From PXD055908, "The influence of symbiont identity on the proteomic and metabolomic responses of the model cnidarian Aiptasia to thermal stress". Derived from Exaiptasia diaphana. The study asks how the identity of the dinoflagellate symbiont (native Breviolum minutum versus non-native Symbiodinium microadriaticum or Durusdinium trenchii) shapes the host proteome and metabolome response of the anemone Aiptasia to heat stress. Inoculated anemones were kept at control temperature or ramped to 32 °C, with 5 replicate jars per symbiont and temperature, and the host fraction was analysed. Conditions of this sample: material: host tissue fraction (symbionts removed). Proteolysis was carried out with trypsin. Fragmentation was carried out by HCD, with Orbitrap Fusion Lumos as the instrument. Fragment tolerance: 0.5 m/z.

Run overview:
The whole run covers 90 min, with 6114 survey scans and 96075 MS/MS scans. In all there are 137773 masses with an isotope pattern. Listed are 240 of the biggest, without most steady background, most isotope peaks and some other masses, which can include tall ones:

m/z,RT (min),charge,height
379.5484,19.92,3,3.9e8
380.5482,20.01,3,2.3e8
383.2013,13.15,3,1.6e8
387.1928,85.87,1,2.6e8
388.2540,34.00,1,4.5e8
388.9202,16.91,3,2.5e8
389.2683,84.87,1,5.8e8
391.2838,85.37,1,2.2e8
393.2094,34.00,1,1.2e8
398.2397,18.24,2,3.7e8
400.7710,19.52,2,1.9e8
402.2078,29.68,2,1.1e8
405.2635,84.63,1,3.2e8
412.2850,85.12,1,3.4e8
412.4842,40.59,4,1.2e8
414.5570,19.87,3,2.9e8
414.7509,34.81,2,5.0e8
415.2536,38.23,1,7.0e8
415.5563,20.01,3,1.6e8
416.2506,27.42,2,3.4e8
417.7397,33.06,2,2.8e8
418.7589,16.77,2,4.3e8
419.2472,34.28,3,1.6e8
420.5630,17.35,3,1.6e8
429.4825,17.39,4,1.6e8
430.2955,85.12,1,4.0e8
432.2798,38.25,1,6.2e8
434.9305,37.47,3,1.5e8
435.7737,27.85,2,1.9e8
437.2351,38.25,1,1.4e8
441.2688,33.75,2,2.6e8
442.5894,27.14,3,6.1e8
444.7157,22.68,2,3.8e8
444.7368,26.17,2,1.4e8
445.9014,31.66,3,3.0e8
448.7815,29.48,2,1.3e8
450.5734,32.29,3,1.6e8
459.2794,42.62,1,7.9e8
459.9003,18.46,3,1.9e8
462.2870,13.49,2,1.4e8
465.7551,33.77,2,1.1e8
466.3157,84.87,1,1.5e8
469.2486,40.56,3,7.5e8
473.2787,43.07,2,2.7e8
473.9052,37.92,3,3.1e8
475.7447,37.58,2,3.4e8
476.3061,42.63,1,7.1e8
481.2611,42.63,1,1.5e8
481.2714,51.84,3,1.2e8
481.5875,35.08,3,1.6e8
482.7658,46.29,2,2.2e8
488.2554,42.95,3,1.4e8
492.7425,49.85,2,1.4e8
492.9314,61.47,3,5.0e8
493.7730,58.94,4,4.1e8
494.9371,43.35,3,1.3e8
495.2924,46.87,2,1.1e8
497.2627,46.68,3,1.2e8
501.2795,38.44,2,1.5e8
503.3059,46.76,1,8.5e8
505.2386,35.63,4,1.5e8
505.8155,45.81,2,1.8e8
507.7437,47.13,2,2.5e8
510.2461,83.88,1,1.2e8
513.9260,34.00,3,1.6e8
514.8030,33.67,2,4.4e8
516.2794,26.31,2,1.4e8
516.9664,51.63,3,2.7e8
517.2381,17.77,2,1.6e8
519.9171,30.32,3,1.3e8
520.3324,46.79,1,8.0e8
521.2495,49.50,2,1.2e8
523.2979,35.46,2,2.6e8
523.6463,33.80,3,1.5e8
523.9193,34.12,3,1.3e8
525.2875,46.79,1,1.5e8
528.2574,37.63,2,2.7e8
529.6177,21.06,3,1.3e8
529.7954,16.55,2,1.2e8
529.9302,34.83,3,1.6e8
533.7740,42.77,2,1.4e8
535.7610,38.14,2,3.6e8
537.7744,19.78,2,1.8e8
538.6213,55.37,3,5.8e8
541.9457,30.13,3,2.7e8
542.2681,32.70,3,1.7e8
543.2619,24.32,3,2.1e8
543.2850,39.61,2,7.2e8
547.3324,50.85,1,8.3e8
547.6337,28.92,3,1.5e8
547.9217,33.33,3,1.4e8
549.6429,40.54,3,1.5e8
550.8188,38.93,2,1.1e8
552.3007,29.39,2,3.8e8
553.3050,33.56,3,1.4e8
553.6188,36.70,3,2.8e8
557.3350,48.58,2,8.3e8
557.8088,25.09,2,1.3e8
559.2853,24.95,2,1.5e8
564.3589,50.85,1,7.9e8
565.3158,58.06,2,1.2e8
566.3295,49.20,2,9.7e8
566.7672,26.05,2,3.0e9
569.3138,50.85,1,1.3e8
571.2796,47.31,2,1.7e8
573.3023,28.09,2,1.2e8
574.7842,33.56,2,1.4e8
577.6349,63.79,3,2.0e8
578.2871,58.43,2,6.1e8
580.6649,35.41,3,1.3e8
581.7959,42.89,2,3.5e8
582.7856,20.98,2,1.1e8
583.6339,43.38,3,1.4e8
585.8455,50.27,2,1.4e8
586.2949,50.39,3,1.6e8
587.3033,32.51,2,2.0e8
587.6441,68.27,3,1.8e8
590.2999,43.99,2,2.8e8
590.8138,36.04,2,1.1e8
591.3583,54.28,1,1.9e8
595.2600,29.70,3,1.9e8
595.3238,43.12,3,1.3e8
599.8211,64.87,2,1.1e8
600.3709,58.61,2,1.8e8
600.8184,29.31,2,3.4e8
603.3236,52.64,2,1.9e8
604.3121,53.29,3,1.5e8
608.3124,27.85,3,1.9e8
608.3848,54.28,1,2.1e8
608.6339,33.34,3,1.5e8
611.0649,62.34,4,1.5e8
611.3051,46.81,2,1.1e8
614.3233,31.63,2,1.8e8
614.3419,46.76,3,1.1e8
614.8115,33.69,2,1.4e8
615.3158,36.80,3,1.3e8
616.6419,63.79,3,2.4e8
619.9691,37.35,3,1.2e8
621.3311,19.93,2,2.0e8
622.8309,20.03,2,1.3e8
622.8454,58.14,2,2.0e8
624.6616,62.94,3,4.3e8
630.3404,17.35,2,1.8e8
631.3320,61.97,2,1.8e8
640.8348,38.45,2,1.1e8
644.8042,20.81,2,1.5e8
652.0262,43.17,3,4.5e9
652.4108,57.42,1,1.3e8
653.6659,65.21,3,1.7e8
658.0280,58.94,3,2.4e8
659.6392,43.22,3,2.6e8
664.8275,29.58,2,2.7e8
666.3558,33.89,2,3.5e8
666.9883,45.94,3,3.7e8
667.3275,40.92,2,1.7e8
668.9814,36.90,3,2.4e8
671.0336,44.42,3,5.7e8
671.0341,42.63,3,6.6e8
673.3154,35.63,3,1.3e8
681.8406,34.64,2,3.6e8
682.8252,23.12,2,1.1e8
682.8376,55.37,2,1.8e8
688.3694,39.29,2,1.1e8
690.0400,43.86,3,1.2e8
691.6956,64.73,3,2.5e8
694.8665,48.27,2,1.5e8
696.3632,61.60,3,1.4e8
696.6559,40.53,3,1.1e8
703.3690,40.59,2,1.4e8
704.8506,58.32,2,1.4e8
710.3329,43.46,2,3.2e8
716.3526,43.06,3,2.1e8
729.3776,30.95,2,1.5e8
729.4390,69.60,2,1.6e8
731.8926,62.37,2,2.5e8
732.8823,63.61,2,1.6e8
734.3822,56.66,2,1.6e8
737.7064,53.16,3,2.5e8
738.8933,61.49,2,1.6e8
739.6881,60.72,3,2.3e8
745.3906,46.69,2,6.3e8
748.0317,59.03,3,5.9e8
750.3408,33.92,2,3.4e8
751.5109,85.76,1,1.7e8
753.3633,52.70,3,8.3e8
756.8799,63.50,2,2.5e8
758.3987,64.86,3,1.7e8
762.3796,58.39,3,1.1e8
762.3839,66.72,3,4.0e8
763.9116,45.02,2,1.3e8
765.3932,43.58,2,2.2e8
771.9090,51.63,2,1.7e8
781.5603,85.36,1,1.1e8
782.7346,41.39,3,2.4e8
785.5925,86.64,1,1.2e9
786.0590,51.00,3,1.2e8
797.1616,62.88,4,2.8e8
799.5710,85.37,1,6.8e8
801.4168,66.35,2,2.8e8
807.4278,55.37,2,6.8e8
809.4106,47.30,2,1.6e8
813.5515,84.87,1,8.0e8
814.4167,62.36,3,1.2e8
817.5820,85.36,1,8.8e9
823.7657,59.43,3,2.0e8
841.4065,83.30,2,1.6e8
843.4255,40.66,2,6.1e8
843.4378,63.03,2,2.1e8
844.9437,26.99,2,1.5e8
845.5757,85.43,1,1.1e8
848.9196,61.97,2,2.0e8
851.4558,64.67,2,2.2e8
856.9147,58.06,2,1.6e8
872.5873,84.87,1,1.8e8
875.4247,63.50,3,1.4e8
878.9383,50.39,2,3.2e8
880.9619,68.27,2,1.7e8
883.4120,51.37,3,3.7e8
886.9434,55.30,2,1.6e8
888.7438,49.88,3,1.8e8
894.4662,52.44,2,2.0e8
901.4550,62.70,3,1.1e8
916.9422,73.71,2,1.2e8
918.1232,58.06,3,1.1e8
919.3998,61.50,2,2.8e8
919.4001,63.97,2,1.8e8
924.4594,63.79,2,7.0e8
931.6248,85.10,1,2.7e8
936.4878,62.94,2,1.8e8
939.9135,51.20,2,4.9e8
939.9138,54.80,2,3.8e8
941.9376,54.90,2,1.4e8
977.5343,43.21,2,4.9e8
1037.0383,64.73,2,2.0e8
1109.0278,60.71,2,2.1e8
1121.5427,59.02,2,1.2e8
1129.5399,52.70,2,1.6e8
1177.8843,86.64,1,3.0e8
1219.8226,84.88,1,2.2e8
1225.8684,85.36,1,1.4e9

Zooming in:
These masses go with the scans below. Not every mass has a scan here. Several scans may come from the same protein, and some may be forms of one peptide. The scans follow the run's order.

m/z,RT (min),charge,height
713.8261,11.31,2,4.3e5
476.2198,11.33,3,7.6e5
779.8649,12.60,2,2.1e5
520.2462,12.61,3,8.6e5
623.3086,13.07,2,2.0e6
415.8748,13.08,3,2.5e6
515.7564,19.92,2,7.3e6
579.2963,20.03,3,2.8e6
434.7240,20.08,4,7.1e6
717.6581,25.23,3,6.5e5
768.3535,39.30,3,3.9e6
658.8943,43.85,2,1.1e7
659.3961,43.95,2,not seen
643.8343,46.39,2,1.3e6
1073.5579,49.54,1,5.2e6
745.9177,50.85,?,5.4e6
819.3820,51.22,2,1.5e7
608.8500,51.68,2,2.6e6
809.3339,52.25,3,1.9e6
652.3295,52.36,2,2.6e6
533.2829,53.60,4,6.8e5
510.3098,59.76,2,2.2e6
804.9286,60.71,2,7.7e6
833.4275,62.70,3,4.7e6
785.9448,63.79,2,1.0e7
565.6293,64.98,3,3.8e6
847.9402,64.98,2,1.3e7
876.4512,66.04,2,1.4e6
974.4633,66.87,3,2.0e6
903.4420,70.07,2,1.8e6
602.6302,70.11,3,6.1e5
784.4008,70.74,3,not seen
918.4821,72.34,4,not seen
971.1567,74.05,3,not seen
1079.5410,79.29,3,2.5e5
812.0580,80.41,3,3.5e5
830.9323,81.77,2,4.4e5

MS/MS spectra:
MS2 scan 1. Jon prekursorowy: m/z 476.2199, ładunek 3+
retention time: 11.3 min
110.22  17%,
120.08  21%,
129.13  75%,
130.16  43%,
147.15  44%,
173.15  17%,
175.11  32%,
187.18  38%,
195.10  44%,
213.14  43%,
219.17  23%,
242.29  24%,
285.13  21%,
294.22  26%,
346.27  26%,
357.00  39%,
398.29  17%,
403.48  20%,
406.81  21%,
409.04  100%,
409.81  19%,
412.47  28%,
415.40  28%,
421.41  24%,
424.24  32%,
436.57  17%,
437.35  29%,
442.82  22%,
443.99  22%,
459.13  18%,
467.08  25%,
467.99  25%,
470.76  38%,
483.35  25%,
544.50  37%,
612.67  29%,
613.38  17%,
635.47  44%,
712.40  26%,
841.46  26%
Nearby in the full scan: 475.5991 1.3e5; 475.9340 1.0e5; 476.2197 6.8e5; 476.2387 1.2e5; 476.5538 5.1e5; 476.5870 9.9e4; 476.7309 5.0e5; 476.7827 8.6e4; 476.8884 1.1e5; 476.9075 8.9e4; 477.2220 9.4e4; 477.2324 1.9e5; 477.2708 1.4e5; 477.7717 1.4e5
Putative peptide: TTHFVEGGDHGNR, secure
From: Large ribosomal subunit protein uL30 (A0A913YHM2)
Labelled peaks:
mz,ion
110.22,imm(H)
120.08,imm(F)
175.11,y1
242.29,y4^2
346.27,y3
357.00,y7^2
409.04,y11^3
415.40,b8^2
421.41,y8^2
442.82,y12^3
470.76,y9^2
483.35,y4
544.50,y10^2
712.40,y7
841.46,y8

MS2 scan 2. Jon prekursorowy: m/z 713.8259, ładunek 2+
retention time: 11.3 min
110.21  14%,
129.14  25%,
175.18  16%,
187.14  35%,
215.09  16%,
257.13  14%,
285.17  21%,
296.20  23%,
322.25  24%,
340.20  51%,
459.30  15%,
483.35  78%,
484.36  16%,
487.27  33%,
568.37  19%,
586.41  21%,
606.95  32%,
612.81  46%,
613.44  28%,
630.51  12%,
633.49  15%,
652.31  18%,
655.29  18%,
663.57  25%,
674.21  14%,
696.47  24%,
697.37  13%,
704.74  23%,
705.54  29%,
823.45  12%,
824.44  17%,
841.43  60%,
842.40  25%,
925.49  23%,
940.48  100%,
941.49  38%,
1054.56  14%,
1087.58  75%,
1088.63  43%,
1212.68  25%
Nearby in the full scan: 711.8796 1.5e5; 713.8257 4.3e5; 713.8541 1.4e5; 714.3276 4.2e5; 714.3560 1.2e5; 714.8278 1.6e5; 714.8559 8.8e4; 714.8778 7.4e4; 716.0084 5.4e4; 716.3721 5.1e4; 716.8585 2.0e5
Putative peptide: TTHFVEGGDHGNR, secure
From: Large ribosomal subunit protein uL30 (A0A913YHM2)
Labelled peaks:
mz,ion
110.21,imm(H)
175.18,y1 or a2
322.25,b3-H2O
340.20,b3
459.30,a4
483.35,y4
484.36,y4 13C
487.27,b4
568.37,b5-H2O
586.41,b5
612.81,y11^2
655.29,y6
663.57,y12^2
704.74,precursor-H2O^2
823.45,y8-H2O
824.44,y8-NH3
841.43,y8
842.40,y8 13C
940.48,y9
941.49,y9 13C
1087.58,y10
1088.63,y10 13C

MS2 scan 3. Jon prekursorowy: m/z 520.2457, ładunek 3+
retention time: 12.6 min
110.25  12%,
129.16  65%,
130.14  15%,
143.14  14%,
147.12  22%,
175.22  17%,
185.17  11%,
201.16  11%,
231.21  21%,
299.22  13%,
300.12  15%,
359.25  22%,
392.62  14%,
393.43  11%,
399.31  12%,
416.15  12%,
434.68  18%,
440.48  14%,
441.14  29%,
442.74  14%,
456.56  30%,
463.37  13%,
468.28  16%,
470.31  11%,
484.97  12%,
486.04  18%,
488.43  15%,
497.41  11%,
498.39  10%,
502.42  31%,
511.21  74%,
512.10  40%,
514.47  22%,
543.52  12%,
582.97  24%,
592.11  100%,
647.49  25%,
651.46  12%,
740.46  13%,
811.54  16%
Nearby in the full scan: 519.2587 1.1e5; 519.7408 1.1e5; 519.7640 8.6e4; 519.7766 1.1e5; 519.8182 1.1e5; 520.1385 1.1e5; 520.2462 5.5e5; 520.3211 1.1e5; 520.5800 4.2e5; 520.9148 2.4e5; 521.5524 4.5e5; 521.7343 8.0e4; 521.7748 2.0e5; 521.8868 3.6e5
Putative peptide: [Gln->pyro-Glu]-QKHPDADHETIER, secure
From: Calx-beta domain-containing protein (A0A913Y4U1)
Labelled peaks:
mz,ion
110.25,imm(H)
175.22,y1
359.25,b3-H2O
392.62,y6^2
399.31,y3-H2O
456.56,b8^2
486.04,y8^2
514.47,precursor-H2O^3
543.52,y9^2
592.11,y10^2
647.49,y5

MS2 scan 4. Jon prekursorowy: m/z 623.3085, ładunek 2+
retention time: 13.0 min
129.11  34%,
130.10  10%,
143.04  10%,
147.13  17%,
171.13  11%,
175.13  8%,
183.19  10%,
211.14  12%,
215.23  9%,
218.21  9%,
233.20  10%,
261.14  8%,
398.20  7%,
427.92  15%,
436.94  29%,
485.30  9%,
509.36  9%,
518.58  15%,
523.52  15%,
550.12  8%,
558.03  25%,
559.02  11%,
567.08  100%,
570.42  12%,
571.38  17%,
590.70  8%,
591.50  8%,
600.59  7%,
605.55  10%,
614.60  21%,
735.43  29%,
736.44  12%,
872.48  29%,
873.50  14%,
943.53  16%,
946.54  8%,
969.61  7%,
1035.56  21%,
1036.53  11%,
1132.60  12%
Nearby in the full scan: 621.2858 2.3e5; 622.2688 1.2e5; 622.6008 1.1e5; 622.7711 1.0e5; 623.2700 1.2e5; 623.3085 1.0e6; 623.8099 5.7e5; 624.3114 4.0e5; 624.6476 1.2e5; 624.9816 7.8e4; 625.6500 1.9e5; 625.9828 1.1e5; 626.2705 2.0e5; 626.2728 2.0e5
Putative peptide: IPYHTEEGTAK, secure
From: Calx-beta domain-containing protein (A0A913Y4U1)
Labelled peaks:
mz,ion
129.11,y1-H2O
147.13,y1
183.19,a2
211.14,b2
218.21,y2
427.92,y8-H2O^2
436.94,y8^2
509.36,y9-H2O^2
518.58,y9^2
567.08,y10^2
614.60,precursor-H2O^2
735.43,y7
736.44,y7 13C
872.48,y8
873.50,y8 13C
1035.56,y9
1036.53,y9 13C
1132.60,y10

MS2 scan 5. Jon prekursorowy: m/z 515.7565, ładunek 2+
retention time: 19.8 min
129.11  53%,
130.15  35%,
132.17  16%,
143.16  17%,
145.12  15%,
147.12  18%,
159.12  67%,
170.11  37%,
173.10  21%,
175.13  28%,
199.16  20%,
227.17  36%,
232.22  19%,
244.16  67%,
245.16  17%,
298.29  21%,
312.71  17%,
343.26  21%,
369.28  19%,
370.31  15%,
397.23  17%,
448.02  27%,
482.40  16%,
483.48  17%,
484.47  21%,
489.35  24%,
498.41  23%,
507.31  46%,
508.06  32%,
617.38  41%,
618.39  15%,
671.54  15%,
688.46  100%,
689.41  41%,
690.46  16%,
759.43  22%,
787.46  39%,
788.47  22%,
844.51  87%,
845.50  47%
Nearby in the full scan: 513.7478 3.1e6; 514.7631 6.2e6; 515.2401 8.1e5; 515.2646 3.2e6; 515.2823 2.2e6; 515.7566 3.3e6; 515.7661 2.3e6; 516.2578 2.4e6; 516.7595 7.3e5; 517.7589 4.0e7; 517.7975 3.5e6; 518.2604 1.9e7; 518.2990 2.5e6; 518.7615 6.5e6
Putative peptide: WGVAQQEGR, secure
From: Uncharacterized protein (A0A913XRI4)
Labelled peaks:
mz,ion
175.13,y1
232.22,y2
244.16,b2
343.26,b3
489.35,y4
617.38,y5
618.39,y5 13C
688.46,y6
689.41,y6 13C
787.46,y7
788.47,y7 13C
844.51,y8
845.50,y8 13C

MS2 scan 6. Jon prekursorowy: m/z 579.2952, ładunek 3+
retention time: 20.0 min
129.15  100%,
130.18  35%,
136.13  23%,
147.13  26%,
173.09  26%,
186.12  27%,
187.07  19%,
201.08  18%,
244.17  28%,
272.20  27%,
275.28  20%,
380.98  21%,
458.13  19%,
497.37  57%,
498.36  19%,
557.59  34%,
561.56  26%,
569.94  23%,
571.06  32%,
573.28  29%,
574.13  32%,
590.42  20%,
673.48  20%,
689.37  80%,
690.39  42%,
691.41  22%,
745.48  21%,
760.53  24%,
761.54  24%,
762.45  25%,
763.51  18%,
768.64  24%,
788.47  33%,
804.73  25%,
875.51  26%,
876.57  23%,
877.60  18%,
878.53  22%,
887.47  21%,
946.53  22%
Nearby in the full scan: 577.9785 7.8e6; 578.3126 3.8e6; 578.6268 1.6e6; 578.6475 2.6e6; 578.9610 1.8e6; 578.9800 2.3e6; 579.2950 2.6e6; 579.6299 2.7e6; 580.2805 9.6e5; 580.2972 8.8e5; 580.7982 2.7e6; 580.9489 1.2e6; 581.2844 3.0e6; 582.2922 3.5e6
Putative peptide: KGPEDFAIDEHPRPK, probable
From: Uncharacterized protein (A0A913XRI4)
Labelled peaks:
mz,ion
129.15,y1-H2O
147.13,y1
186.12,b2
244.17,y2
497.37,y4
498.36,y4 13C
573.28,precursor-H2O^3
745.48,b7 or y6-H2O
804.73,y14^2
878.53,y7

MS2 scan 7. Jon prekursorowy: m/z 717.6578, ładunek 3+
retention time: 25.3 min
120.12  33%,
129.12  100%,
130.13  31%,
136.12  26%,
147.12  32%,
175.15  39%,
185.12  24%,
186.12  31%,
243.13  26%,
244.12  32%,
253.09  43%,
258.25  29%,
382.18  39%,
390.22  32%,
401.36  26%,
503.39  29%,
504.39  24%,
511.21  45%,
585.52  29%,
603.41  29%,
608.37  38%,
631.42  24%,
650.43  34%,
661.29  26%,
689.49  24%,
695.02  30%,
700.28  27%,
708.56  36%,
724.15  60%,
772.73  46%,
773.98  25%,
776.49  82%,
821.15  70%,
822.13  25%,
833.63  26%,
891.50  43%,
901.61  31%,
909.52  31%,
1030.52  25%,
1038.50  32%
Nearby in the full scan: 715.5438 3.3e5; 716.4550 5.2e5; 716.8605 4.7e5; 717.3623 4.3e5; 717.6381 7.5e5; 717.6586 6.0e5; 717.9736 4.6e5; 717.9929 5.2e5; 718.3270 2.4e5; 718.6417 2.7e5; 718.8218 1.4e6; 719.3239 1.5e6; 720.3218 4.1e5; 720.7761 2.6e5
Putative peptide: DHEEPPPPDVEYDAEKQR, secure
From: Calx-beta domain-containing protein (A0A913Y4U1)
Labelled peaks:
mz,ion
136.12,imm(Y)
175.15,y1
253.09,b2
382.18,b3
511.21,b4
608.37,b5
631.42,y5
724.15,y12^2
772.73,y13^2
821.15,y14^2
909.52,y7
1038.50,y8

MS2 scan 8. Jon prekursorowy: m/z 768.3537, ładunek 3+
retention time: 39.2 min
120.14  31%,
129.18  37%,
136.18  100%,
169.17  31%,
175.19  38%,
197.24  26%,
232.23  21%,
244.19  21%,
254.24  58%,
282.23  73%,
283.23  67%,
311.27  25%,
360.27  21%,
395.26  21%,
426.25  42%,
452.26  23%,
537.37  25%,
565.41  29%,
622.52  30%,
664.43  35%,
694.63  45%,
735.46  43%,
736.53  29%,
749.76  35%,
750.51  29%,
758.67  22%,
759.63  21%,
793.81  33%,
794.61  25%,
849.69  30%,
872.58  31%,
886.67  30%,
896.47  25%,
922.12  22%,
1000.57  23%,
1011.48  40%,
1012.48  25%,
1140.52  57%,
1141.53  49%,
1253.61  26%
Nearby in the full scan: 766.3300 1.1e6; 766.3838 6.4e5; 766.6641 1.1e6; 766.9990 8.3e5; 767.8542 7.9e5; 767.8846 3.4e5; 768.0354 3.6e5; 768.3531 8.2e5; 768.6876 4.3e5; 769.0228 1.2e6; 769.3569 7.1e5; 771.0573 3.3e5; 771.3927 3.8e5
Putative peptide: YFDYQAQGSGGEQHAVINYR, secure
From: Arp2/3 complex 34 kDa subunit (A0A913YAA6)
Labelled peaks:
mz,ion
120.14,imm(F)
136.18,imm(Y)
175.19,y1
311.27,b2
426.25,b3
452.26,y3
565.41,y4
622.52,y11^2
664.43,y5
694.63,y13^2
735.46,y6
758.67,y14^2
793.81,y15^2
872.58,y7
1000.57,y8

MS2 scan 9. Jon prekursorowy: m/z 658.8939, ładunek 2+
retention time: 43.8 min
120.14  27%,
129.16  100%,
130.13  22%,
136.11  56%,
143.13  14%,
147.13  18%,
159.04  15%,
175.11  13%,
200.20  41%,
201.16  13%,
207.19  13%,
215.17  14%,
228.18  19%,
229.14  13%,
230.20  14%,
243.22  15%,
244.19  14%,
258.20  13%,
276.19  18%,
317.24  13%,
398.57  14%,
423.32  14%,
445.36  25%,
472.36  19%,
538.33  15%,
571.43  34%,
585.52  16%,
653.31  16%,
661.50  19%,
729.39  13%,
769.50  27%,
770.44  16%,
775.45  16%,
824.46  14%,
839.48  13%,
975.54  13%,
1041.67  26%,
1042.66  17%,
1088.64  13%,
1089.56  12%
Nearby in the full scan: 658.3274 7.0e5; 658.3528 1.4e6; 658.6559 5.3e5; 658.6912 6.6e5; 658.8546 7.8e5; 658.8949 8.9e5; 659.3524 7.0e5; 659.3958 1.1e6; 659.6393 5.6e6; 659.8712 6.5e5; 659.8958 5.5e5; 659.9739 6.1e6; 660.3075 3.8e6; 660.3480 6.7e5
Putative peptide: FKEEIVPITLK, uncertain
From: Uncharacterized protein (A0A913XRI4), if the peptide is right
Labelled peaks:
mz,ion
129.16,y1-H2O
147.13,y1
243.22,y2-NH3
258.20,b2-H2O
276.19,b2
571.43,y5
585.52,y10^2
729.39,b6-NH3
1041.67,y9
1042.66,y9 13C

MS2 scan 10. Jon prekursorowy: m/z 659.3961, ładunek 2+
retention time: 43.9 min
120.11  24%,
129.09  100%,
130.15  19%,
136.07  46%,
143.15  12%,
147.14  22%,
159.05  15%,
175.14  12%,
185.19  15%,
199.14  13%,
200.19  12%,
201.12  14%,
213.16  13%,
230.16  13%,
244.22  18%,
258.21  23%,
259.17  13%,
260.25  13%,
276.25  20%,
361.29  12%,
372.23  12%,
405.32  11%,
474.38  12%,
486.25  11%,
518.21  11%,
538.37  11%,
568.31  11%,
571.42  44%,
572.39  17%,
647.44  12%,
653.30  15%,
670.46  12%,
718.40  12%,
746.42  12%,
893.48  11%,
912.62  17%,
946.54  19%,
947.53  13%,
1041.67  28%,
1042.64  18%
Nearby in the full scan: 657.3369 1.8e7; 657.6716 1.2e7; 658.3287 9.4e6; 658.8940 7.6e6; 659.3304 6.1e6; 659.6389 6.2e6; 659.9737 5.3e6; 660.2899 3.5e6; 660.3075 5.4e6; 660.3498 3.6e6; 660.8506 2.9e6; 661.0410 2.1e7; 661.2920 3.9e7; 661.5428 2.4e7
Putative peptide: FKEEIVPITLK via the M+1 peak, secure
From: Uncharacterized protein (A0A913XRI4)
Labelled peaks:
mz,ion
129.09,y1-H2O
147.14,y1
258.21,b2-H2O
260.25,y2
276.25,b2
361.29,y3
405.32,b3
474.38,y4
571.42,y5
572.39,y5 13C
647.44,b5
670.46,y6
746.42,b6
912.62,y8
1041.67,y9
1042.64,y9 13C

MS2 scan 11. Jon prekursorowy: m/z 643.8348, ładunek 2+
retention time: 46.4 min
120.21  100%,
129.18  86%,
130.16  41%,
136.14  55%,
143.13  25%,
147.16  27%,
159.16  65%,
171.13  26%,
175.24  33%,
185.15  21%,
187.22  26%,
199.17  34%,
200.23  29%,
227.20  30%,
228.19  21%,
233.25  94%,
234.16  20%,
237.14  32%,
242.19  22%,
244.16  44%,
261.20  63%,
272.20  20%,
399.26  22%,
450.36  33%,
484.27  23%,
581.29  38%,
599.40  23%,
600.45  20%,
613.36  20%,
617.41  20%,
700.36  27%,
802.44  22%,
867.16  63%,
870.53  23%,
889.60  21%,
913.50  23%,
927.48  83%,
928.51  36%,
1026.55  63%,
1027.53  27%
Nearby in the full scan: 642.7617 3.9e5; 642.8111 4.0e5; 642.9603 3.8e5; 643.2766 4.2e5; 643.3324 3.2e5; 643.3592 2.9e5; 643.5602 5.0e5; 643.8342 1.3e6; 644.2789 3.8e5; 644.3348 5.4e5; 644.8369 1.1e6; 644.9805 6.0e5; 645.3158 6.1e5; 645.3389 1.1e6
Putative peptide: LFVGGLSYDTSK, secure
From: RRM domain-containing protein (A0A913WWS2)
Labelled peaks:
mz,ion
120.21,imm(F)
129.18,y1-H2O
136.14,imm(Y)
147.16,y1
233.25,a2
234.16,y2
261.20,b2
399.26,b4-H2O
450.36,y4
613.36,y5
700.36,y6
870.53,y8
927.48,y9
928.51,y9 13C
1026.55,y10
1027.53,y10 13C

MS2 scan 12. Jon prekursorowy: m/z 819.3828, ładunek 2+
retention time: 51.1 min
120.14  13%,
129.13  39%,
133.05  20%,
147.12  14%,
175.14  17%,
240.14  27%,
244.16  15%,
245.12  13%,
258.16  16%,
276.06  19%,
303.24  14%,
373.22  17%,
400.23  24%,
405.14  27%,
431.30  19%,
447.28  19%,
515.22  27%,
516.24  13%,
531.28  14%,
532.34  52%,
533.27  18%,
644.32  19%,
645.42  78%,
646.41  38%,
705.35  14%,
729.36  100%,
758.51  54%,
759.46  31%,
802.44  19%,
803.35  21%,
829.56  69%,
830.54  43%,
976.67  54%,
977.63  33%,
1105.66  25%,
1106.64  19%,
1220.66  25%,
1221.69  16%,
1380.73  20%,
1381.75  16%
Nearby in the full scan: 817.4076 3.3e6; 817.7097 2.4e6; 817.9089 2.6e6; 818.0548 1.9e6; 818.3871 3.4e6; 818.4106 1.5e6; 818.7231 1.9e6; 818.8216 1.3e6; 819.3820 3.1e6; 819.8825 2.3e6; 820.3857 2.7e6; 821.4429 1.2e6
Putative peptide: EQC[Carbamidomethyl]DEFAILTQQR, secure
From: Uncharacterized protein (A0A913XRI4)
Labelled peaks:
mz,ion
120.14,imm(F)
175.14,y1
240.14,b2-H2O
258.16,b2
303.24,y2
400.23,b3-H2O
431.30,y3
515.22,b4-H2O
532.34,y4
644.32,b5-H2O
645.42,y5
646.41,y5 13C
758.51,y6
759.46,y6 13C
829.56,y7
830.54,y7 13C
976.67,y8
977.63,y8 13C
1105.66,y9
1220.66,y10
1221.69,y10 13C
1380.73,y11
1381.75,y11 13C

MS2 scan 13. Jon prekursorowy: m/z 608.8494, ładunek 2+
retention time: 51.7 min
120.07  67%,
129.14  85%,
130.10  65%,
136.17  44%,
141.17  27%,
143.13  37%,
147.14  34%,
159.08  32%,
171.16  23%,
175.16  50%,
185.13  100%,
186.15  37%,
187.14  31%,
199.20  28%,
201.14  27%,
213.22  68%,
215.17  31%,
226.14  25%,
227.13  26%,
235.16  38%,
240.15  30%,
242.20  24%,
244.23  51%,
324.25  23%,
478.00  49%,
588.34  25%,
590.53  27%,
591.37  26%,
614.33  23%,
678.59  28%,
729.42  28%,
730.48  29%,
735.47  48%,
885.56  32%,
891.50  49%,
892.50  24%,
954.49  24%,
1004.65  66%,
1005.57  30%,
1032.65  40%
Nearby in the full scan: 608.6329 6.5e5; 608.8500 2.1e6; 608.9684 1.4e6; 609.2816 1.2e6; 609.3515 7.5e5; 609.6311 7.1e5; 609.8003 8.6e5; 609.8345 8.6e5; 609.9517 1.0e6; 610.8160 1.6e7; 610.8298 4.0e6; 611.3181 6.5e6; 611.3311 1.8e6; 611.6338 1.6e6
Putative peptide: IVLGVFGDTAPK, secure
From: Peptidyl-prolyl cis-trans isomerase (A0A913XIC7)
Labelled peaks:
mz,ion
120.07,imm(F)
129.14,y1-H2O
147.14,y1
185.13,a2
213.22,b2
226.14,y2-H2O
227.13,y2-NH3
244.23,y2
588.34,y6
735.47,y7
891.50,y9
892.50,y9 13C
1004.65,y10
1005.57,y10 13C

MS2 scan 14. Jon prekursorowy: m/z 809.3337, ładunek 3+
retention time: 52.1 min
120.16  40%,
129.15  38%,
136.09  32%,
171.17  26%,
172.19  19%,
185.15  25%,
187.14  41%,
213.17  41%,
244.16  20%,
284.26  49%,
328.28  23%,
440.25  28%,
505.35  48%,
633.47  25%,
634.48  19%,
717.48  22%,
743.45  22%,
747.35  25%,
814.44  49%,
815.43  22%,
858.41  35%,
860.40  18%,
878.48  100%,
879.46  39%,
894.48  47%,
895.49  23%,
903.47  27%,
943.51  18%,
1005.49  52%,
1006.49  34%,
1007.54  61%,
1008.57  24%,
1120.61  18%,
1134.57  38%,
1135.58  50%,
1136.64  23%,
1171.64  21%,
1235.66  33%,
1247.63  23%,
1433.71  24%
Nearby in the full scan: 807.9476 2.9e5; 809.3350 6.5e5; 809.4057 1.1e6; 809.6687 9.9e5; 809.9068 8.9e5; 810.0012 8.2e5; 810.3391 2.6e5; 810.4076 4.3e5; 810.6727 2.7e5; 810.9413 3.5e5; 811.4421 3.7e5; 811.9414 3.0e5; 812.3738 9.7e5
Putative peptide: GGGEDYEDAVGELEFDNDETHK, probable
From: Calx-beta domain-containing protein (A0A913Y4U1)
Labelled peaks:
mz,ion
120.16,imm(F)
129.15,y1-H2O
136.09,imm(Y)
284.26,y2
717.48,y12^2
743.45,y6
858.41,y7
894.48,b9
895.49,b9 13C
1005.49,y8
1006.49,y8 13C
1134.57,y9
1247.63,y10
1433.71,y12

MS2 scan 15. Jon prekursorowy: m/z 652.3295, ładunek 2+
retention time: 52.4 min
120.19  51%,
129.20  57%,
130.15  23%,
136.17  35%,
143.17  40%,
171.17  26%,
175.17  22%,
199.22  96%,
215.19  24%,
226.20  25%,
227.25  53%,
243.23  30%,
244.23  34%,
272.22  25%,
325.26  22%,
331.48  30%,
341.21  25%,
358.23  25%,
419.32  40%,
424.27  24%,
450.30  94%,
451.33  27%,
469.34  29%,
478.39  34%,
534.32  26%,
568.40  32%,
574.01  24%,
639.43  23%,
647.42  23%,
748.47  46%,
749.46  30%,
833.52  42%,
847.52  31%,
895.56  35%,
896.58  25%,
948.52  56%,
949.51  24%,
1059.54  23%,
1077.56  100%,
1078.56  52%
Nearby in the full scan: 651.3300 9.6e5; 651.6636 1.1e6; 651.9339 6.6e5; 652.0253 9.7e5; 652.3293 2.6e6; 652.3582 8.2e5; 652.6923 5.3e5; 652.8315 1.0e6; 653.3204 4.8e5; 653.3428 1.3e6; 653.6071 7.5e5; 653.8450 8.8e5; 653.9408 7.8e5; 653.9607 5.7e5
Putative peptide: ILEDGELDFPR, secure
From: Eukaryotic translation initiation factor 3 subunit D (A0A913XHR9)
Labelled peaks:
mz,ion
120.19,imm(F)
175.17,y1
199.22,a2
227.25,b2
272.22,y2
419.32,y3
534.32,y4
639.43,b6-H2O
647.42,y5
833.52,y7
948.52,y8
949.51,y8 13C
1059.54,y9-H2O
1077.56,y9
1078.56,y9 13C

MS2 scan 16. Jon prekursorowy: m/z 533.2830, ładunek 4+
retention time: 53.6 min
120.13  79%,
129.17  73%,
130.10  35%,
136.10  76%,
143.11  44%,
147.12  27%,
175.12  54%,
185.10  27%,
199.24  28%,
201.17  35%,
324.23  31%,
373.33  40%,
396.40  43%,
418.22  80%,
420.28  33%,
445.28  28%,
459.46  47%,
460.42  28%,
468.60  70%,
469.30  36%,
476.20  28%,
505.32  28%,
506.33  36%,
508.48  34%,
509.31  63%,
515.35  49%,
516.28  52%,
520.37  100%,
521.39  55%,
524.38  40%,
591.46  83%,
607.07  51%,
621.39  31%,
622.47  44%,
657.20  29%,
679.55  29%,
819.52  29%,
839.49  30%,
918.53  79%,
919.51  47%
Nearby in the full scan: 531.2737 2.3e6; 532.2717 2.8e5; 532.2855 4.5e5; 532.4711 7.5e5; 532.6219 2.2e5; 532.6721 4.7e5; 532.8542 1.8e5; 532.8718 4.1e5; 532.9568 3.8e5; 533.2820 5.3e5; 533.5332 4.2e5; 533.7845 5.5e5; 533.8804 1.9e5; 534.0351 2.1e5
Putative peptide: KHENFYVPPEANLAFVVR, secure
From: Large ribosomal subunit protein uL30 (A0A913YHM2)
Labelled peaks:
mz,ion
120.13,imm(F)
136.10,imm(Y)
175.12,y1
373.33,y3
445.28,y8^2
508.48,b8^2
509.31,b4
520.37,y4
591.46,y5
607.07,y11^2
621.39,b10^2
657.20,b11^2
819.52,b6
918.53,b7
919.51,b7 13C

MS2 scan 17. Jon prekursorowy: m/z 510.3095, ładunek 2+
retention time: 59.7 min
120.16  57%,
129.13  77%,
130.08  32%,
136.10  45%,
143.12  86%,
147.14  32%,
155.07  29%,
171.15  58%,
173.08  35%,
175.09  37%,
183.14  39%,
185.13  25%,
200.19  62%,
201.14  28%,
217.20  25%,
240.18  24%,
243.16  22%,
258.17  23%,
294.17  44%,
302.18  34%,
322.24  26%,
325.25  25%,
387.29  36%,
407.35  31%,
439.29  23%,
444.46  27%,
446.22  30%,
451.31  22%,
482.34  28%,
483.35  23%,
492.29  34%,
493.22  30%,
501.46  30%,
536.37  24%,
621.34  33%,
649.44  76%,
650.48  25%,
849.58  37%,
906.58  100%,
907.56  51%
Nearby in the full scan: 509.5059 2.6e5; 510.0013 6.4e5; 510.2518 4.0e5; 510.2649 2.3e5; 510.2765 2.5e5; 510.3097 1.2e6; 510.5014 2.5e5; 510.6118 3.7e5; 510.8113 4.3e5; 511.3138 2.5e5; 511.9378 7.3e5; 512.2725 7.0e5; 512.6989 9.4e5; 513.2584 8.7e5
Putative peptide: IGSIIEIFK, secure
From: DM10 domain-containing protein (A0A913XW34)
Labelled peaks:
mz,ion
120.16,imm(F)
129.13,y1-H2O
143.12,a2
147.14,y1
171.15,b2
240.18,b3-H2O
258.17,b3
294.17,y2
325.25,y5^2
407.35,y3
501.46,precursor-H2O^2
536.37,y4
649.44,y5
650.48,y5 13C
849.58,y7
906.58,y8
907.56,y8 13C

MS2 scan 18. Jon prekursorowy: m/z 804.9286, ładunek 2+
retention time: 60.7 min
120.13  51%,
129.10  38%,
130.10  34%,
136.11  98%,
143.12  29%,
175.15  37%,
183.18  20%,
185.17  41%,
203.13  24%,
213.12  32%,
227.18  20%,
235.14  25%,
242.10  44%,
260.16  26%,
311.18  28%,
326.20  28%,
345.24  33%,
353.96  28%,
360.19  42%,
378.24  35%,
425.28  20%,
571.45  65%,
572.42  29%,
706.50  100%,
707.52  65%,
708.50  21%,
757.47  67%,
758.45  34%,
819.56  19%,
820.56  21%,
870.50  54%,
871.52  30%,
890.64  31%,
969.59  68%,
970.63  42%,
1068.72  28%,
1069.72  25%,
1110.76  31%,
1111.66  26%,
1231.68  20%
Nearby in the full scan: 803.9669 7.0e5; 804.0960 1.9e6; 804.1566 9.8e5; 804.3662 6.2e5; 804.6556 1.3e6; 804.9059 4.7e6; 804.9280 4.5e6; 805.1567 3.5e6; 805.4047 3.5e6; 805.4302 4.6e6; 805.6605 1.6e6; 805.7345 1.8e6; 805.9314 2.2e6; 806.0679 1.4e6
Putative peptide: ETFYVVLGEPEVVK, secure
From: Calx-beta domain-containing protein (A0A913Y4U1)
Labelled peaks:
mz,ion
120.13,imm(F)
129.10,y1-H2O
136.11,imm(Y)
203.13,a2
213.12,b2-H2O
345.24,y3
360.19,b3-H2O
378.24,b3
571.45,y5
572.42,y5 13C
757.47,y7
758.45,y7 13C
870.50,y8
871.52,y8 13C
969.59,y9
970.63,y9 13C
1068.72,y10
1231.68,y11

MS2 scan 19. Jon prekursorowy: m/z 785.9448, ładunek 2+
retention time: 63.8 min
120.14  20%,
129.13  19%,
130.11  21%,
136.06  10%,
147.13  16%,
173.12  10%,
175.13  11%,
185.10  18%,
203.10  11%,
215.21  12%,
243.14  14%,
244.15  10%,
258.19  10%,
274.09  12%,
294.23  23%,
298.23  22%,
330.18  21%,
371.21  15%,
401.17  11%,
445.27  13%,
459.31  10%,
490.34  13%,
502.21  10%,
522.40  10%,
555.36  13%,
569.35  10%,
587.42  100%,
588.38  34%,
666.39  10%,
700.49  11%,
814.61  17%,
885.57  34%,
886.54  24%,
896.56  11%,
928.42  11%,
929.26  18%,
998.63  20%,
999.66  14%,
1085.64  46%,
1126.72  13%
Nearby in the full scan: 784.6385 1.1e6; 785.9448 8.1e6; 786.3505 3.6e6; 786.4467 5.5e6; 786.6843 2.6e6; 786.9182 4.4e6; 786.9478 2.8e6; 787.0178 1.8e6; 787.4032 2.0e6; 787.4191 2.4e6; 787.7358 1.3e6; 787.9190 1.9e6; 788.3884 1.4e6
Putative peptide: TTLEQIANLPPVFK, secure
From: Uncharacterized protein (A0A913XRI4)
Labelled peaks:
mz,ion
120.14,imm(F)
129.13,y1-H2O
130.11,y1-NH3
147.13,y1
175.13,a2
185.10,b2-H2O
203.10,b2
294.23,y2
298.23,b3-H2O
445.27,b4
490.34,y4
555.36,b5-H2O
569.35,y5-H2O
587.42,y5
588.38,y5 13C
700.49,y6
814.61,y7
885.57,y8
886.54,y8 13C
998.63,y9
999.66,y9 13C
1126.72,y10

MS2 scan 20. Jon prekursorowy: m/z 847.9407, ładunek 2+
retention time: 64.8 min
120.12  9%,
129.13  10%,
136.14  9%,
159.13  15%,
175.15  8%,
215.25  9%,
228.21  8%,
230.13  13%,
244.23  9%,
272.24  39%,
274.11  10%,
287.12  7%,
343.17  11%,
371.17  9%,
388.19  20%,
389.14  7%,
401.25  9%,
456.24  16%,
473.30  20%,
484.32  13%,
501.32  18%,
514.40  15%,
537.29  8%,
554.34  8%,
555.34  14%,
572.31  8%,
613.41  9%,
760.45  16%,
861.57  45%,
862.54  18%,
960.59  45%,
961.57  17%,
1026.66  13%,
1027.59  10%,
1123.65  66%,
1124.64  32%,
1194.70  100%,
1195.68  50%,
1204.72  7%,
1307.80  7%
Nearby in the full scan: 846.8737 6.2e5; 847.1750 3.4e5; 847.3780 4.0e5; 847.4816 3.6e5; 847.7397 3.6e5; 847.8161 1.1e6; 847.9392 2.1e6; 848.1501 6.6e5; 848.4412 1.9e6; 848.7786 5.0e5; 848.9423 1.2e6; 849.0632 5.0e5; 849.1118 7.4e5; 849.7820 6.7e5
Putative peptide: TGDNIAYVTFVLEPR, secure
From: Arp2/3 complex 34 kDa subunit (A0A913YAA6)
Labelled peaks:
mz,ion
120.12,imm(F)
136.14,imm(Y)
159.13,b2
175.15,y1
272.24,y2
274.11,b3
371.17,b4-NH3
388.19,b4
389.14,b4 13C
401.25,y3
473.30,a5
484.32,b5-NH3
501.32,b5
514.40,y4
554.34,b6-H2O
555.34,b6-NH3
572.31,b6
613.41,y5
760.45,y6
861.57,y7
862.54,y7 13C
960.59,y8
961.57,y8 13C
1123.65,y9
1124.64,y9 13C
1194.70,y10
1195.68,y10 13C
1307.80,y11

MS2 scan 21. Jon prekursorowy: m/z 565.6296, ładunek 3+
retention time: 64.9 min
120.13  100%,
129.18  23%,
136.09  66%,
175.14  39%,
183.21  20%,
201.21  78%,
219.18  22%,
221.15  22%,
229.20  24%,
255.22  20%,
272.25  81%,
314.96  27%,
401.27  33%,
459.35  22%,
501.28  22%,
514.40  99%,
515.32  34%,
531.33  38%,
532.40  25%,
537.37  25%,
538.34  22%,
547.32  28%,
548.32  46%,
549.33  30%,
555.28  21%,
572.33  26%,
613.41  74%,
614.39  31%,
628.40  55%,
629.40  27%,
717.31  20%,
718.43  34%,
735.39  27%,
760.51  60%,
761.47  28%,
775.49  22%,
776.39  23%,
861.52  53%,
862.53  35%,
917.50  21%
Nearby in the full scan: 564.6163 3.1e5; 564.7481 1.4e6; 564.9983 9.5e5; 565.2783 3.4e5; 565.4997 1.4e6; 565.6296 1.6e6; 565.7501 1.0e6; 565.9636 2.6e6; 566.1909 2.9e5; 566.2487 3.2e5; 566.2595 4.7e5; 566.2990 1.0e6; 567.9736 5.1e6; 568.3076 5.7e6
The same neutral mass as scan 20, at another charge and at about the same time. Shared peaks include scan 20's b6, y1, y2, y3, y4, y5, y6 and y7.
Putative peptide: TGDNIAYVTFVLEPR, secure
From: Arp2/3 complex 34 kDa subunit (A0A913YAA6)
Labelled peaks:
mz,ion
120.13,imm(F)
136.09,imm(Y)
175.14,y1
201.21,y3^2
255.22,y2-NH3
272.25,y2
401.27,y3
459.35,b9-H2O^2
501.28,b5
514.40,y4
515.32,y4 13C
555.28,b6-NH3
572.33,b6
613.41,y5
614.39,y5 13C
735.39,b7
760.51,y6
761.47,y6 13C
861.52,y7
862.53,y7 13C
917.50,b9-H2O

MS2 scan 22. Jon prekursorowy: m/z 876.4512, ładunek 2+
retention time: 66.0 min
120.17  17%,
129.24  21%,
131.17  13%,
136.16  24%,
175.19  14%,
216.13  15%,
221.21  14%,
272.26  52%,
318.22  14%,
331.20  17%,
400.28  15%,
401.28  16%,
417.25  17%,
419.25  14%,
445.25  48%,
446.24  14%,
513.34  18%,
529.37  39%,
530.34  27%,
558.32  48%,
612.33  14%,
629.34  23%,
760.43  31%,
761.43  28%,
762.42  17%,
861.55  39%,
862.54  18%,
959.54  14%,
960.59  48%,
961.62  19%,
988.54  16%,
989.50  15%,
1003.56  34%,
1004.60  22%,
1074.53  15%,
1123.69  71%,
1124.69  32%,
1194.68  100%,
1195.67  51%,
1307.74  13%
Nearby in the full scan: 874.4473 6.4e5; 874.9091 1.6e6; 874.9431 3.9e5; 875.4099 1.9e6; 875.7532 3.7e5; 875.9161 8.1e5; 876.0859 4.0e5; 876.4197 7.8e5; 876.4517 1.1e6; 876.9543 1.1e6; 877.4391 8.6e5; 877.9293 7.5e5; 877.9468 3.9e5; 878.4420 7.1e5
Relative to scan 21, the neutral mass is about 57.02 Da heavier. Recurring here: scan 21's y1, y2, y3, y6 and y7. Moved by the same mass: scan 21's b5 to 558.32, b6 to 629.34.
Putative peptide: [Carbamidomethyl]-TGDNIAYVTFVLEPR, favoured
From: Arp2/3 complex 34 kDa subunit (A0A913YAA6), if the peptide is right
Labelled peaks:
mz,ion
120.17,imm(F)
131.17,a1
136.16,imm(Y)
175.19,y1
216.13,b2
272.26,y2
331.20,b3
401.28,y3
417.25,a4
445.25,b4
446.24,b4 13C
558.32,b5
612.33,b6-NH3
629.34,b6
760.43,y6
861.55,y7
862.54,y7 13C
960.59,y8
961.62,y8 13C
1123.69,y9
1124.69,y9 13C
1194.68,y10
1195.67,y10 13C
1307.74,y11

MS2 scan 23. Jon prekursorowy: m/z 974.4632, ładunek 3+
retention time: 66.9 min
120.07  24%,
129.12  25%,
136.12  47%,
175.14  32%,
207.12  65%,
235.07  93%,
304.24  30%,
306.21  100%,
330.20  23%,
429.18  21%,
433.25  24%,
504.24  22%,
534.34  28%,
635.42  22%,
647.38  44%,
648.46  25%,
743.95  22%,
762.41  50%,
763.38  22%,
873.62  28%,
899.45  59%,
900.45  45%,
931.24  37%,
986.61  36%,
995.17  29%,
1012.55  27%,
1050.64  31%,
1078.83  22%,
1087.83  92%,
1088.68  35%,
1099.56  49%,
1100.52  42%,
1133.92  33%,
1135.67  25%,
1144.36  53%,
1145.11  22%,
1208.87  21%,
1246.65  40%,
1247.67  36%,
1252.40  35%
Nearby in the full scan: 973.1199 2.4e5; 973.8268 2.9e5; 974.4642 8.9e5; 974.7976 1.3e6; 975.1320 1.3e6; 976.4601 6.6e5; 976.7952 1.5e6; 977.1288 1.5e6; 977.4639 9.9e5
Putative peptide: AYALSELGQQDLEQEFSLHDLTEER, secure
From: Calx-beta domain-containing protein (A0A913Y4U1)
Labelled peaks:
mz,ion
120.07,imm(F)
136.12,imm(Y)
175.14,y1
207.12,a2
235.07,b2
304.24,y2
306.21,b3
433.25,y3
534.34,y4
635.42,b6
647.38,y5
762.41,y6
763.38,y6 13C
873.62,y14^2
899.45,y7
931.24,y15^2
995.17,y16^2
1012.55,y8
1087.83,y18^2
1099.56,y9
1100.52,y9 13C
1144.36,y19^2
1208.87,y20^2
1246.65,y10
1247.67,y10 13C
1252.40,y21^2

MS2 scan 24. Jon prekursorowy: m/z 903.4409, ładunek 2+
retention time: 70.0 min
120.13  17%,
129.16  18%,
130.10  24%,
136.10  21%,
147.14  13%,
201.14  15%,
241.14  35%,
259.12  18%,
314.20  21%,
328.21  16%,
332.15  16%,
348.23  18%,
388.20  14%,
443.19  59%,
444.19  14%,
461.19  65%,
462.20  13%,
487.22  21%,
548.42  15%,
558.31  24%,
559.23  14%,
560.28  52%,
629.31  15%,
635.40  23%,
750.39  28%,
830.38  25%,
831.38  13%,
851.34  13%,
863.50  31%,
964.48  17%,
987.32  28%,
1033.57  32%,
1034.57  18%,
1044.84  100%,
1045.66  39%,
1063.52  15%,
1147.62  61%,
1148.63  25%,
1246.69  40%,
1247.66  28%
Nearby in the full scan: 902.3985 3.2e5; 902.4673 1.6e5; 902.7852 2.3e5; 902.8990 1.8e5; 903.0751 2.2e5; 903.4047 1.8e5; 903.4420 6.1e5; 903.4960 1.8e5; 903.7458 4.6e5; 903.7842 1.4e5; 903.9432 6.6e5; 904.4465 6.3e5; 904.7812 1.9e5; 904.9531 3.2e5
Putative peptide: [Acetyl]-SESDVVNGLIDSSLSNK, probable / [Acetyl]-SESDVVNGLIDSLSSNK, outside chance
Two adjacent residues could be the other way round.
From: RRM domain-containing protein (A0A913WWS2)
Labelled peaks for the first candidate:
mz,ion
129.16,y1-H2O
130.10,b1
147.14,y1
241.14,b2-H2O
259.12,b2
328.21,b3-H2O
348.23,y3
443.19,b4-H2O
444.19,b4-H2O 13C
461.19,b4
462.20,b4 13C
548.42,y5
560.28,b5
635.40,y6
750.39,y7
830.38,b8
831.38,b8 13C
863.50,y8
1033.57,y10
1034.57,y10 13C
1147.62,y11
1148.63,y11 13C
1246.69,y12
1247.66,y12 13C

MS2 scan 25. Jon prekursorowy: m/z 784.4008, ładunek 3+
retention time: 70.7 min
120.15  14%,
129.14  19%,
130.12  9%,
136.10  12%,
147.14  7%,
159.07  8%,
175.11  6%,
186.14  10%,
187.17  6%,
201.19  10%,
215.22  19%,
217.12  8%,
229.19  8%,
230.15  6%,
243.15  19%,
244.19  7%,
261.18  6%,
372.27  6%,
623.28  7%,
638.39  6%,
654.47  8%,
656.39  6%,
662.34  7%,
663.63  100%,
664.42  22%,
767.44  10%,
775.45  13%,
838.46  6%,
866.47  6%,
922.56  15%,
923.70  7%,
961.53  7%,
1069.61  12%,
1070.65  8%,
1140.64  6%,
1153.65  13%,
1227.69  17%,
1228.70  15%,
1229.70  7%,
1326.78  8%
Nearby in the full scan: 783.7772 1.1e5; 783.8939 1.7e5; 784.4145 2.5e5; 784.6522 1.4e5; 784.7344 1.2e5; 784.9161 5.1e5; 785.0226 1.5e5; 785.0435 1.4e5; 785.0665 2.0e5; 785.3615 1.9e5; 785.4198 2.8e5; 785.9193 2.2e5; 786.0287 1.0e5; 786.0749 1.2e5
Putative peptide: no peptide assigned

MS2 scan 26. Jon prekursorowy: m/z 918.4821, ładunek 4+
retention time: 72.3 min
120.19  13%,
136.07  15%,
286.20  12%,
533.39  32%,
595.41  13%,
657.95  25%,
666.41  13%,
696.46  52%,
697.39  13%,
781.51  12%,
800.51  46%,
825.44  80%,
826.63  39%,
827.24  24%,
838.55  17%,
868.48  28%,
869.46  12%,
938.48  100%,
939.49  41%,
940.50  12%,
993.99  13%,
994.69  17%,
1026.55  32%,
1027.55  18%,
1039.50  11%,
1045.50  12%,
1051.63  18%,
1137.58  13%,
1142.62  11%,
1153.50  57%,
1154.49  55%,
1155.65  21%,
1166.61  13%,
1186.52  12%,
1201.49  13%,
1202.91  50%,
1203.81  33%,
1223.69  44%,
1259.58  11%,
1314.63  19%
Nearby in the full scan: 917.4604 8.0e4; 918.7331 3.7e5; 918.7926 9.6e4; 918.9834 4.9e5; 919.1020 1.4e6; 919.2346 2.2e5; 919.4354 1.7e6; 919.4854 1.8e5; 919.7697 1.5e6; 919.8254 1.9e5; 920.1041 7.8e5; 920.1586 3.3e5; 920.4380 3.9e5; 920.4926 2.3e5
Putative peptide: ASIAALESGKVDPAIVDHVIFGNVIQSASDAAYVSR, probable
From: Uncharacterized protein (A0A913XRI4)
Labelled peaks:
mz,ion
120.19,imm(F)
136.07,imm(Y)
595.41,y5
666.41,y6
781.51,y7
800.51,b9
868.48,y8
869.46,y8 13C
939.49,y9
940.50,y9 13C
993.99,b20^2
1026.55,y10
1137.58,y11-NH3 or b34^3
1142.62,b12
1153.50,b23^2
1166.61,b35^3
1202.91,b24^2
1259.58,b25^2

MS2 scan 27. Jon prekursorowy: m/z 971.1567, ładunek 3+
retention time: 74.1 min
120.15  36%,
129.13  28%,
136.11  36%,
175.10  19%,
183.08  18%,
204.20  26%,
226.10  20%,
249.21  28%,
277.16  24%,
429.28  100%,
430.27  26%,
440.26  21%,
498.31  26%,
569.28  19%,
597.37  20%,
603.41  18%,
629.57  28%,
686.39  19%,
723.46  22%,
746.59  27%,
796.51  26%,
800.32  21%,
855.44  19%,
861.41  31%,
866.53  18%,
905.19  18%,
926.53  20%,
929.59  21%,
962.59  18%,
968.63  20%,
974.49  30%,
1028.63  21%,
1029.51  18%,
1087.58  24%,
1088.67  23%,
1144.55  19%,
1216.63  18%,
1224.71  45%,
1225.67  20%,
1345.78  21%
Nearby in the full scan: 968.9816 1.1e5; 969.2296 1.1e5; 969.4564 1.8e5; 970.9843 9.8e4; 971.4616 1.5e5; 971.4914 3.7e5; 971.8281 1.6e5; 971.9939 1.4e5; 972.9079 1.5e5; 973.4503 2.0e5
Putative peptide: IYYYLEDDSIAVIEPVVENSGIPQGK, probable
From: DM10 domain-containing protein (A0A913XW34)
Labelled peaks:
mz,ion
129.13,y1-H2O
136.11,imm(Y)
204.20,y2
249.21,a2
277.16,b2
429.28,y4
430.27,y4 13C
440.26,b3
603.41,b4
686.39,y7
723.46,b12^2
800.32,y8
866.53,y17-H2O^2
929.59,y9
1028.63,y10
1144.55,b9-H2O
1224.71,y12
1225.67,y12 13C
1345.78,b24-H2O^2

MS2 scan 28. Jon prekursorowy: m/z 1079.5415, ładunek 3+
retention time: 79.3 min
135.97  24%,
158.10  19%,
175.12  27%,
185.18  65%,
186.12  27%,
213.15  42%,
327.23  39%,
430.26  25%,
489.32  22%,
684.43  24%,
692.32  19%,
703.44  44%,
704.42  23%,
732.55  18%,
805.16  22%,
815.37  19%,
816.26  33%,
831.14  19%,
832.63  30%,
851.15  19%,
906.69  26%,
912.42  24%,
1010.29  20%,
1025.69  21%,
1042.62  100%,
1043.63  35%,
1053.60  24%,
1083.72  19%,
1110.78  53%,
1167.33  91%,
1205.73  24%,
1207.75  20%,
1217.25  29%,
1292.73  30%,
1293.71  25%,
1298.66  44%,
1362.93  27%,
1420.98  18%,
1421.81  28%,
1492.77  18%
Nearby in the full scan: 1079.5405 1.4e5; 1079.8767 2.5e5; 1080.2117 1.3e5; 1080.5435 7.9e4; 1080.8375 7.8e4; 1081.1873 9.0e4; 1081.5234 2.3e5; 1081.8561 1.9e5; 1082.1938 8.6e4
Putative peptide: IVNADEYVLNYLEAHAESYPIETINSIR, secure
From: DM10 domain-containing protein (A0A913XW34)
Labelled peaks:
mz,ion
135.97,imm(Y)
158.10,y1-NH3
175.12,y1
185.18,a2
213.15,b2
327.23,b3
489.32,y4
703.44,y6
704.42,y6 13C
815.37,y14^2 or y7-NH3
832.63,y7
851.15,y15^2
906.69,y16-H2O^2
1025.69,y9-NH3
1042.62,y9
1043.63,y9 13C
1053.60,y18^2
1110.78,y19^2
1167.33,y20^2
1205.73,y10
1207.75,y21-H2O^2
1292.73,y11
1293.71,y11 13C
1298.66,y22^2
1362.93,y23^2
1421.81,y12
1492.77,y13

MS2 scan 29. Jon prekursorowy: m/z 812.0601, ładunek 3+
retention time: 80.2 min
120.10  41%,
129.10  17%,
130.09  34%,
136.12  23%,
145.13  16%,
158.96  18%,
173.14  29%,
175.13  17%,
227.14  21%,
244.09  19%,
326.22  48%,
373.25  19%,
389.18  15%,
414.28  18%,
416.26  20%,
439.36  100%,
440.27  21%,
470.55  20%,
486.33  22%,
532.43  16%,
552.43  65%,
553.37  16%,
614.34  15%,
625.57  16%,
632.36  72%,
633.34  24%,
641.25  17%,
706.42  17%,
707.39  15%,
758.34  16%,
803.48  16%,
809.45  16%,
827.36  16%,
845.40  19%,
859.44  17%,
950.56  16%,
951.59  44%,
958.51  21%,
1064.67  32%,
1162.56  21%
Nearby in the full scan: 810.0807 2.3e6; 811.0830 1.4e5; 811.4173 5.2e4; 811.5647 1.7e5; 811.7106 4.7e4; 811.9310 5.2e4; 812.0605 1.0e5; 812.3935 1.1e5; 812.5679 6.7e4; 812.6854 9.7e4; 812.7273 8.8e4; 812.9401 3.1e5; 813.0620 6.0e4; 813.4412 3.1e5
Putative peptide: PEPGYDVSLLFDLENLPGDSEK, probable
From: Arp2/3 complex 34 kDa subunit (A0A913YAA6)
Labelled peaks:
mz,ion
120.10,imm(F)
129.10,y1-H2O
130.09,y1-NH3
136.12,imm(Y)
227.14,b2
373.25,y7^2
614.34,y6-H2O
632.36,y6
633.34,y6 13C
641.25,b6-H2O
758.34,b7
827.36,b8-H2O
845.40,b8 or b15^2
859.44,y8
950.56,b17^2
958.51,b9

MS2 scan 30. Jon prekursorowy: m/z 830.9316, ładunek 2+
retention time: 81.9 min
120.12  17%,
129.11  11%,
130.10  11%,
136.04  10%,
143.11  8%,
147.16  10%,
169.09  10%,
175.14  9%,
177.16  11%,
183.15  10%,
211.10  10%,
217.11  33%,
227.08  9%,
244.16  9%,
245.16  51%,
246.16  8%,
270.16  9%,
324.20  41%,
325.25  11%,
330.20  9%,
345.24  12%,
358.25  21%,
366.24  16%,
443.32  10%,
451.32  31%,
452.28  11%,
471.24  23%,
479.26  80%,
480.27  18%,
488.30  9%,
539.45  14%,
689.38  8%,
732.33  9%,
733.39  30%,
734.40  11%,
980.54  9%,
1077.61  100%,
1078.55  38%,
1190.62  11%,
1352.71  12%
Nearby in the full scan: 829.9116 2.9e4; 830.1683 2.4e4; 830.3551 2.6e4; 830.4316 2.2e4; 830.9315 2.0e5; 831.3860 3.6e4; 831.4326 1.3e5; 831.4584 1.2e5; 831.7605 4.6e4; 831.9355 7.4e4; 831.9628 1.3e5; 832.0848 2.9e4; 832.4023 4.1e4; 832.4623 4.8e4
Putative peptide: [Acetyl]-ALPFLPGNTFTDPTK, secure
From: DM10 domain-containing protein (A0A913XW34)
Labelled peaks:
mz,ion
120.12,imm(F)
129.11,y1-H2O
147.16,y1
227.08,b2
324.20,b3
345.24,y3
443.32,a4
471.24,b4
539.45,y10^2
980.54,y9
1077.61,y10
1078.55,y10 13C
1190.62,y11

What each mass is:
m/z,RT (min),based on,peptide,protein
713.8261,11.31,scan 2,TTHFVEGGDHGNR,Large ribosomal subunit protein uL30 (A0A913YHM2)
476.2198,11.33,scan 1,TTHFVEGGDHGNR,Large ribosomal subunit protein uL30 (A0A913YHM2)
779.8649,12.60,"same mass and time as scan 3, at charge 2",[Gln->pyro-Glu]-QKHPDADHETIER,Calx-beta domain-containing protein (A0A913Y4U1)
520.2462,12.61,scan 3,[Gln->pyro-Glu]-QKHPDADHETIER,Calx-beta domain-containing protein (A0A913Y4U1)
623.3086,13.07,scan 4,IPYHTEEGTAK,Calx-beta domain-containing protein (A0A913Y4U1)
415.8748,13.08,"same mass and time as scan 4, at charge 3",IPYHTEEGTAK,Calx-beta domain-containing protein (A0A913Y4U1)
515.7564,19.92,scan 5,WGVAQQEGR,Uncharacterized protein (A0A913XRI4)
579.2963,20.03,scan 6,KGPEDFAIDEHPRPK,Uncharacterized protein (A0A913XRI4)
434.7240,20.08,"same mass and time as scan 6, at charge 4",KGPEDFAIDEHPRPK,Uncharacterized protein (A0A913XRI4)
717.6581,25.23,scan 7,DHEEPPPPDVEYDAEKQR,Calx-beta domain-containing protein (A0A913Y4U1)
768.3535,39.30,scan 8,YFDYQAQGSGGEQHAVINYR,Arp2/3 complex 34 kDa subunit (A0A913YAA6)
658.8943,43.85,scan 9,FKEEIVPITLK (only a guess),"Uncharacterized protein (A0A913XRI4), if the peptide is right"
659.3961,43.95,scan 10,FKEEIVPITLK via the M+1 peak,Uncharacterized protein (A0A913XRI4)
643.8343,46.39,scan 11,LFVGGLSYDTSK,RRM domain-containing protein (A0A913WWS2)
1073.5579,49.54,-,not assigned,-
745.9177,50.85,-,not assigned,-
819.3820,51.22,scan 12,EQC[Carbamidomethyl]DEFAILTQQR,Uncharacterized protein (A0A913XRI4)
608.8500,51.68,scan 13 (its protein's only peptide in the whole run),IVLGVFGDTAPK,Peptidyl-prolyl cis-trans isomerase (A0A913XIC7) (rests on one peptide)
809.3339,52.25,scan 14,GGGEDYEDAVGELEFDNDETHK,Calx-beta domain-containing protein (A0A913Y4U1)
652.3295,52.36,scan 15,ILEDGELDFPR,Eukaryotic translation initiation factor 3 subunit D (A0A913XHR9)
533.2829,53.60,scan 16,KHENFYVPPEANLAFVVR,Large ribosomal subunit protein uL30 (A0A913YHM2)
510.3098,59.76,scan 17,IGSIIEIFK,DM10 domain-containing protein (A0A913XW34)
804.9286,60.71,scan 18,ETFYVVLGEPEVVK,Calx-beta domain-containing protein (A0A913Y4U1)
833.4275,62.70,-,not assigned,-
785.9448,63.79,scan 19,TTLEQIANLPPVFK,Uncharacterized protein (A0A913XRI4)
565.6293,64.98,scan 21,TGDNIAYVTFVLEPR,Arp2/3 complex 34 kDa subunit (A0A913YAA6)
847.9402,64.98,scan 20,TGDNIAYVTFVLEPR,Arp2/3 complex 34 kDa subunit (A0A913YAA6)
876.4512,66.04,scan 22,[Carbamidomethyl]-TGDNIAYVTFVLEPR (uncertain),"Arp2/3 complex 34 kDa subunit (A0A913YAA6), if the peptide is right"
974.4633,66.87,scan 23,AYALSELGQQDLEQEFSLHDLTEER,Calx-beta domain-containing protein (A0A913Y4U1)
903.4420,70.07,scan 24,[Acetyl]-SESDVVNGLIDSSLSNK,RRM domain-containing protein (A0A913WWS2)
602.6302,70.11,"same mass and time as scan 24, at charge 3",[Acetyl]-SESDVVNGLIDSSLSNK,RRM domain-containing protein (A0A913WWS2)
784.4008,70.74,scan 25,not assigned,-
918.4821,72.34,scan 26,ASIAALESGKVDPAIVDHVIFGNVIQSASDAAYVSR,Uncharacterized protein (A0A913XRI4)
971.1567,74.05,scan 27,IYYYLEDDSIAVIEPVVENSGIPQGK,DM10 domain-containing protein (A0A913XW34)
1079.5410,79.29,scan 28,IVNADEYVLNYLEAHAESYPIETINSIR,DM10 domain-containing protein (A0A913XW34)
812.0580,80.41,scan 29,PEPGYDVSLLFDLENLPGDSEK,Arp2/3 complex 34 kDa subunit (A0A913YAA6)
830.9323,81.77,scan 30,[Acetyl]-ALPFLPGNTFTDPTK,DM10 domain-containing protein (A0A913XW34)

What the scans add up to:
- Scans 1, 2 and 16: 2 peptides of Large ribosomal subunit protein uL30 (A0A913YHM2). These scans cover residues 9-26 and 156-168 of its 180 residues.
- Scans 3, 4, 7, 14, 18 and 23: 6 peptides of Calx-beta domain-containing protein (A0A913Y4U1). These scans cover residues 290-314, 327-339, 566-598 and 614-645 of its 920 residues.
- Scans 5, 6, 10, 12, 19 and 26: 6 peptides of Uncharacterized protein (A0A913XRI4). These scans cover residues 36-71, 177-209 and 212-240 of its 397 residues. Scan 9 may belong here too.
- Scans 8, 20, 21 and 29: 3 peptides of Arp2/3 complex 34 kDa subunit (A0A913YAA6). These scans cover residues 83-104, 126-145 and 214-228 of its 297 residues. Scan 22 may belong here too.
- Scans 11 and 24: 2 peptides of RRM domain-containing protein (A0A913WWS2). These scans cover residues 2-18 and 30-41 of its 361 residues.
- Scans 17, 27, 28 and 30: 4 peptides of DM10 domain-containing protein (A0A913XW34). These scans cover residues 2-16, 116-141, 486-494 and 499-526 of its 567 residues.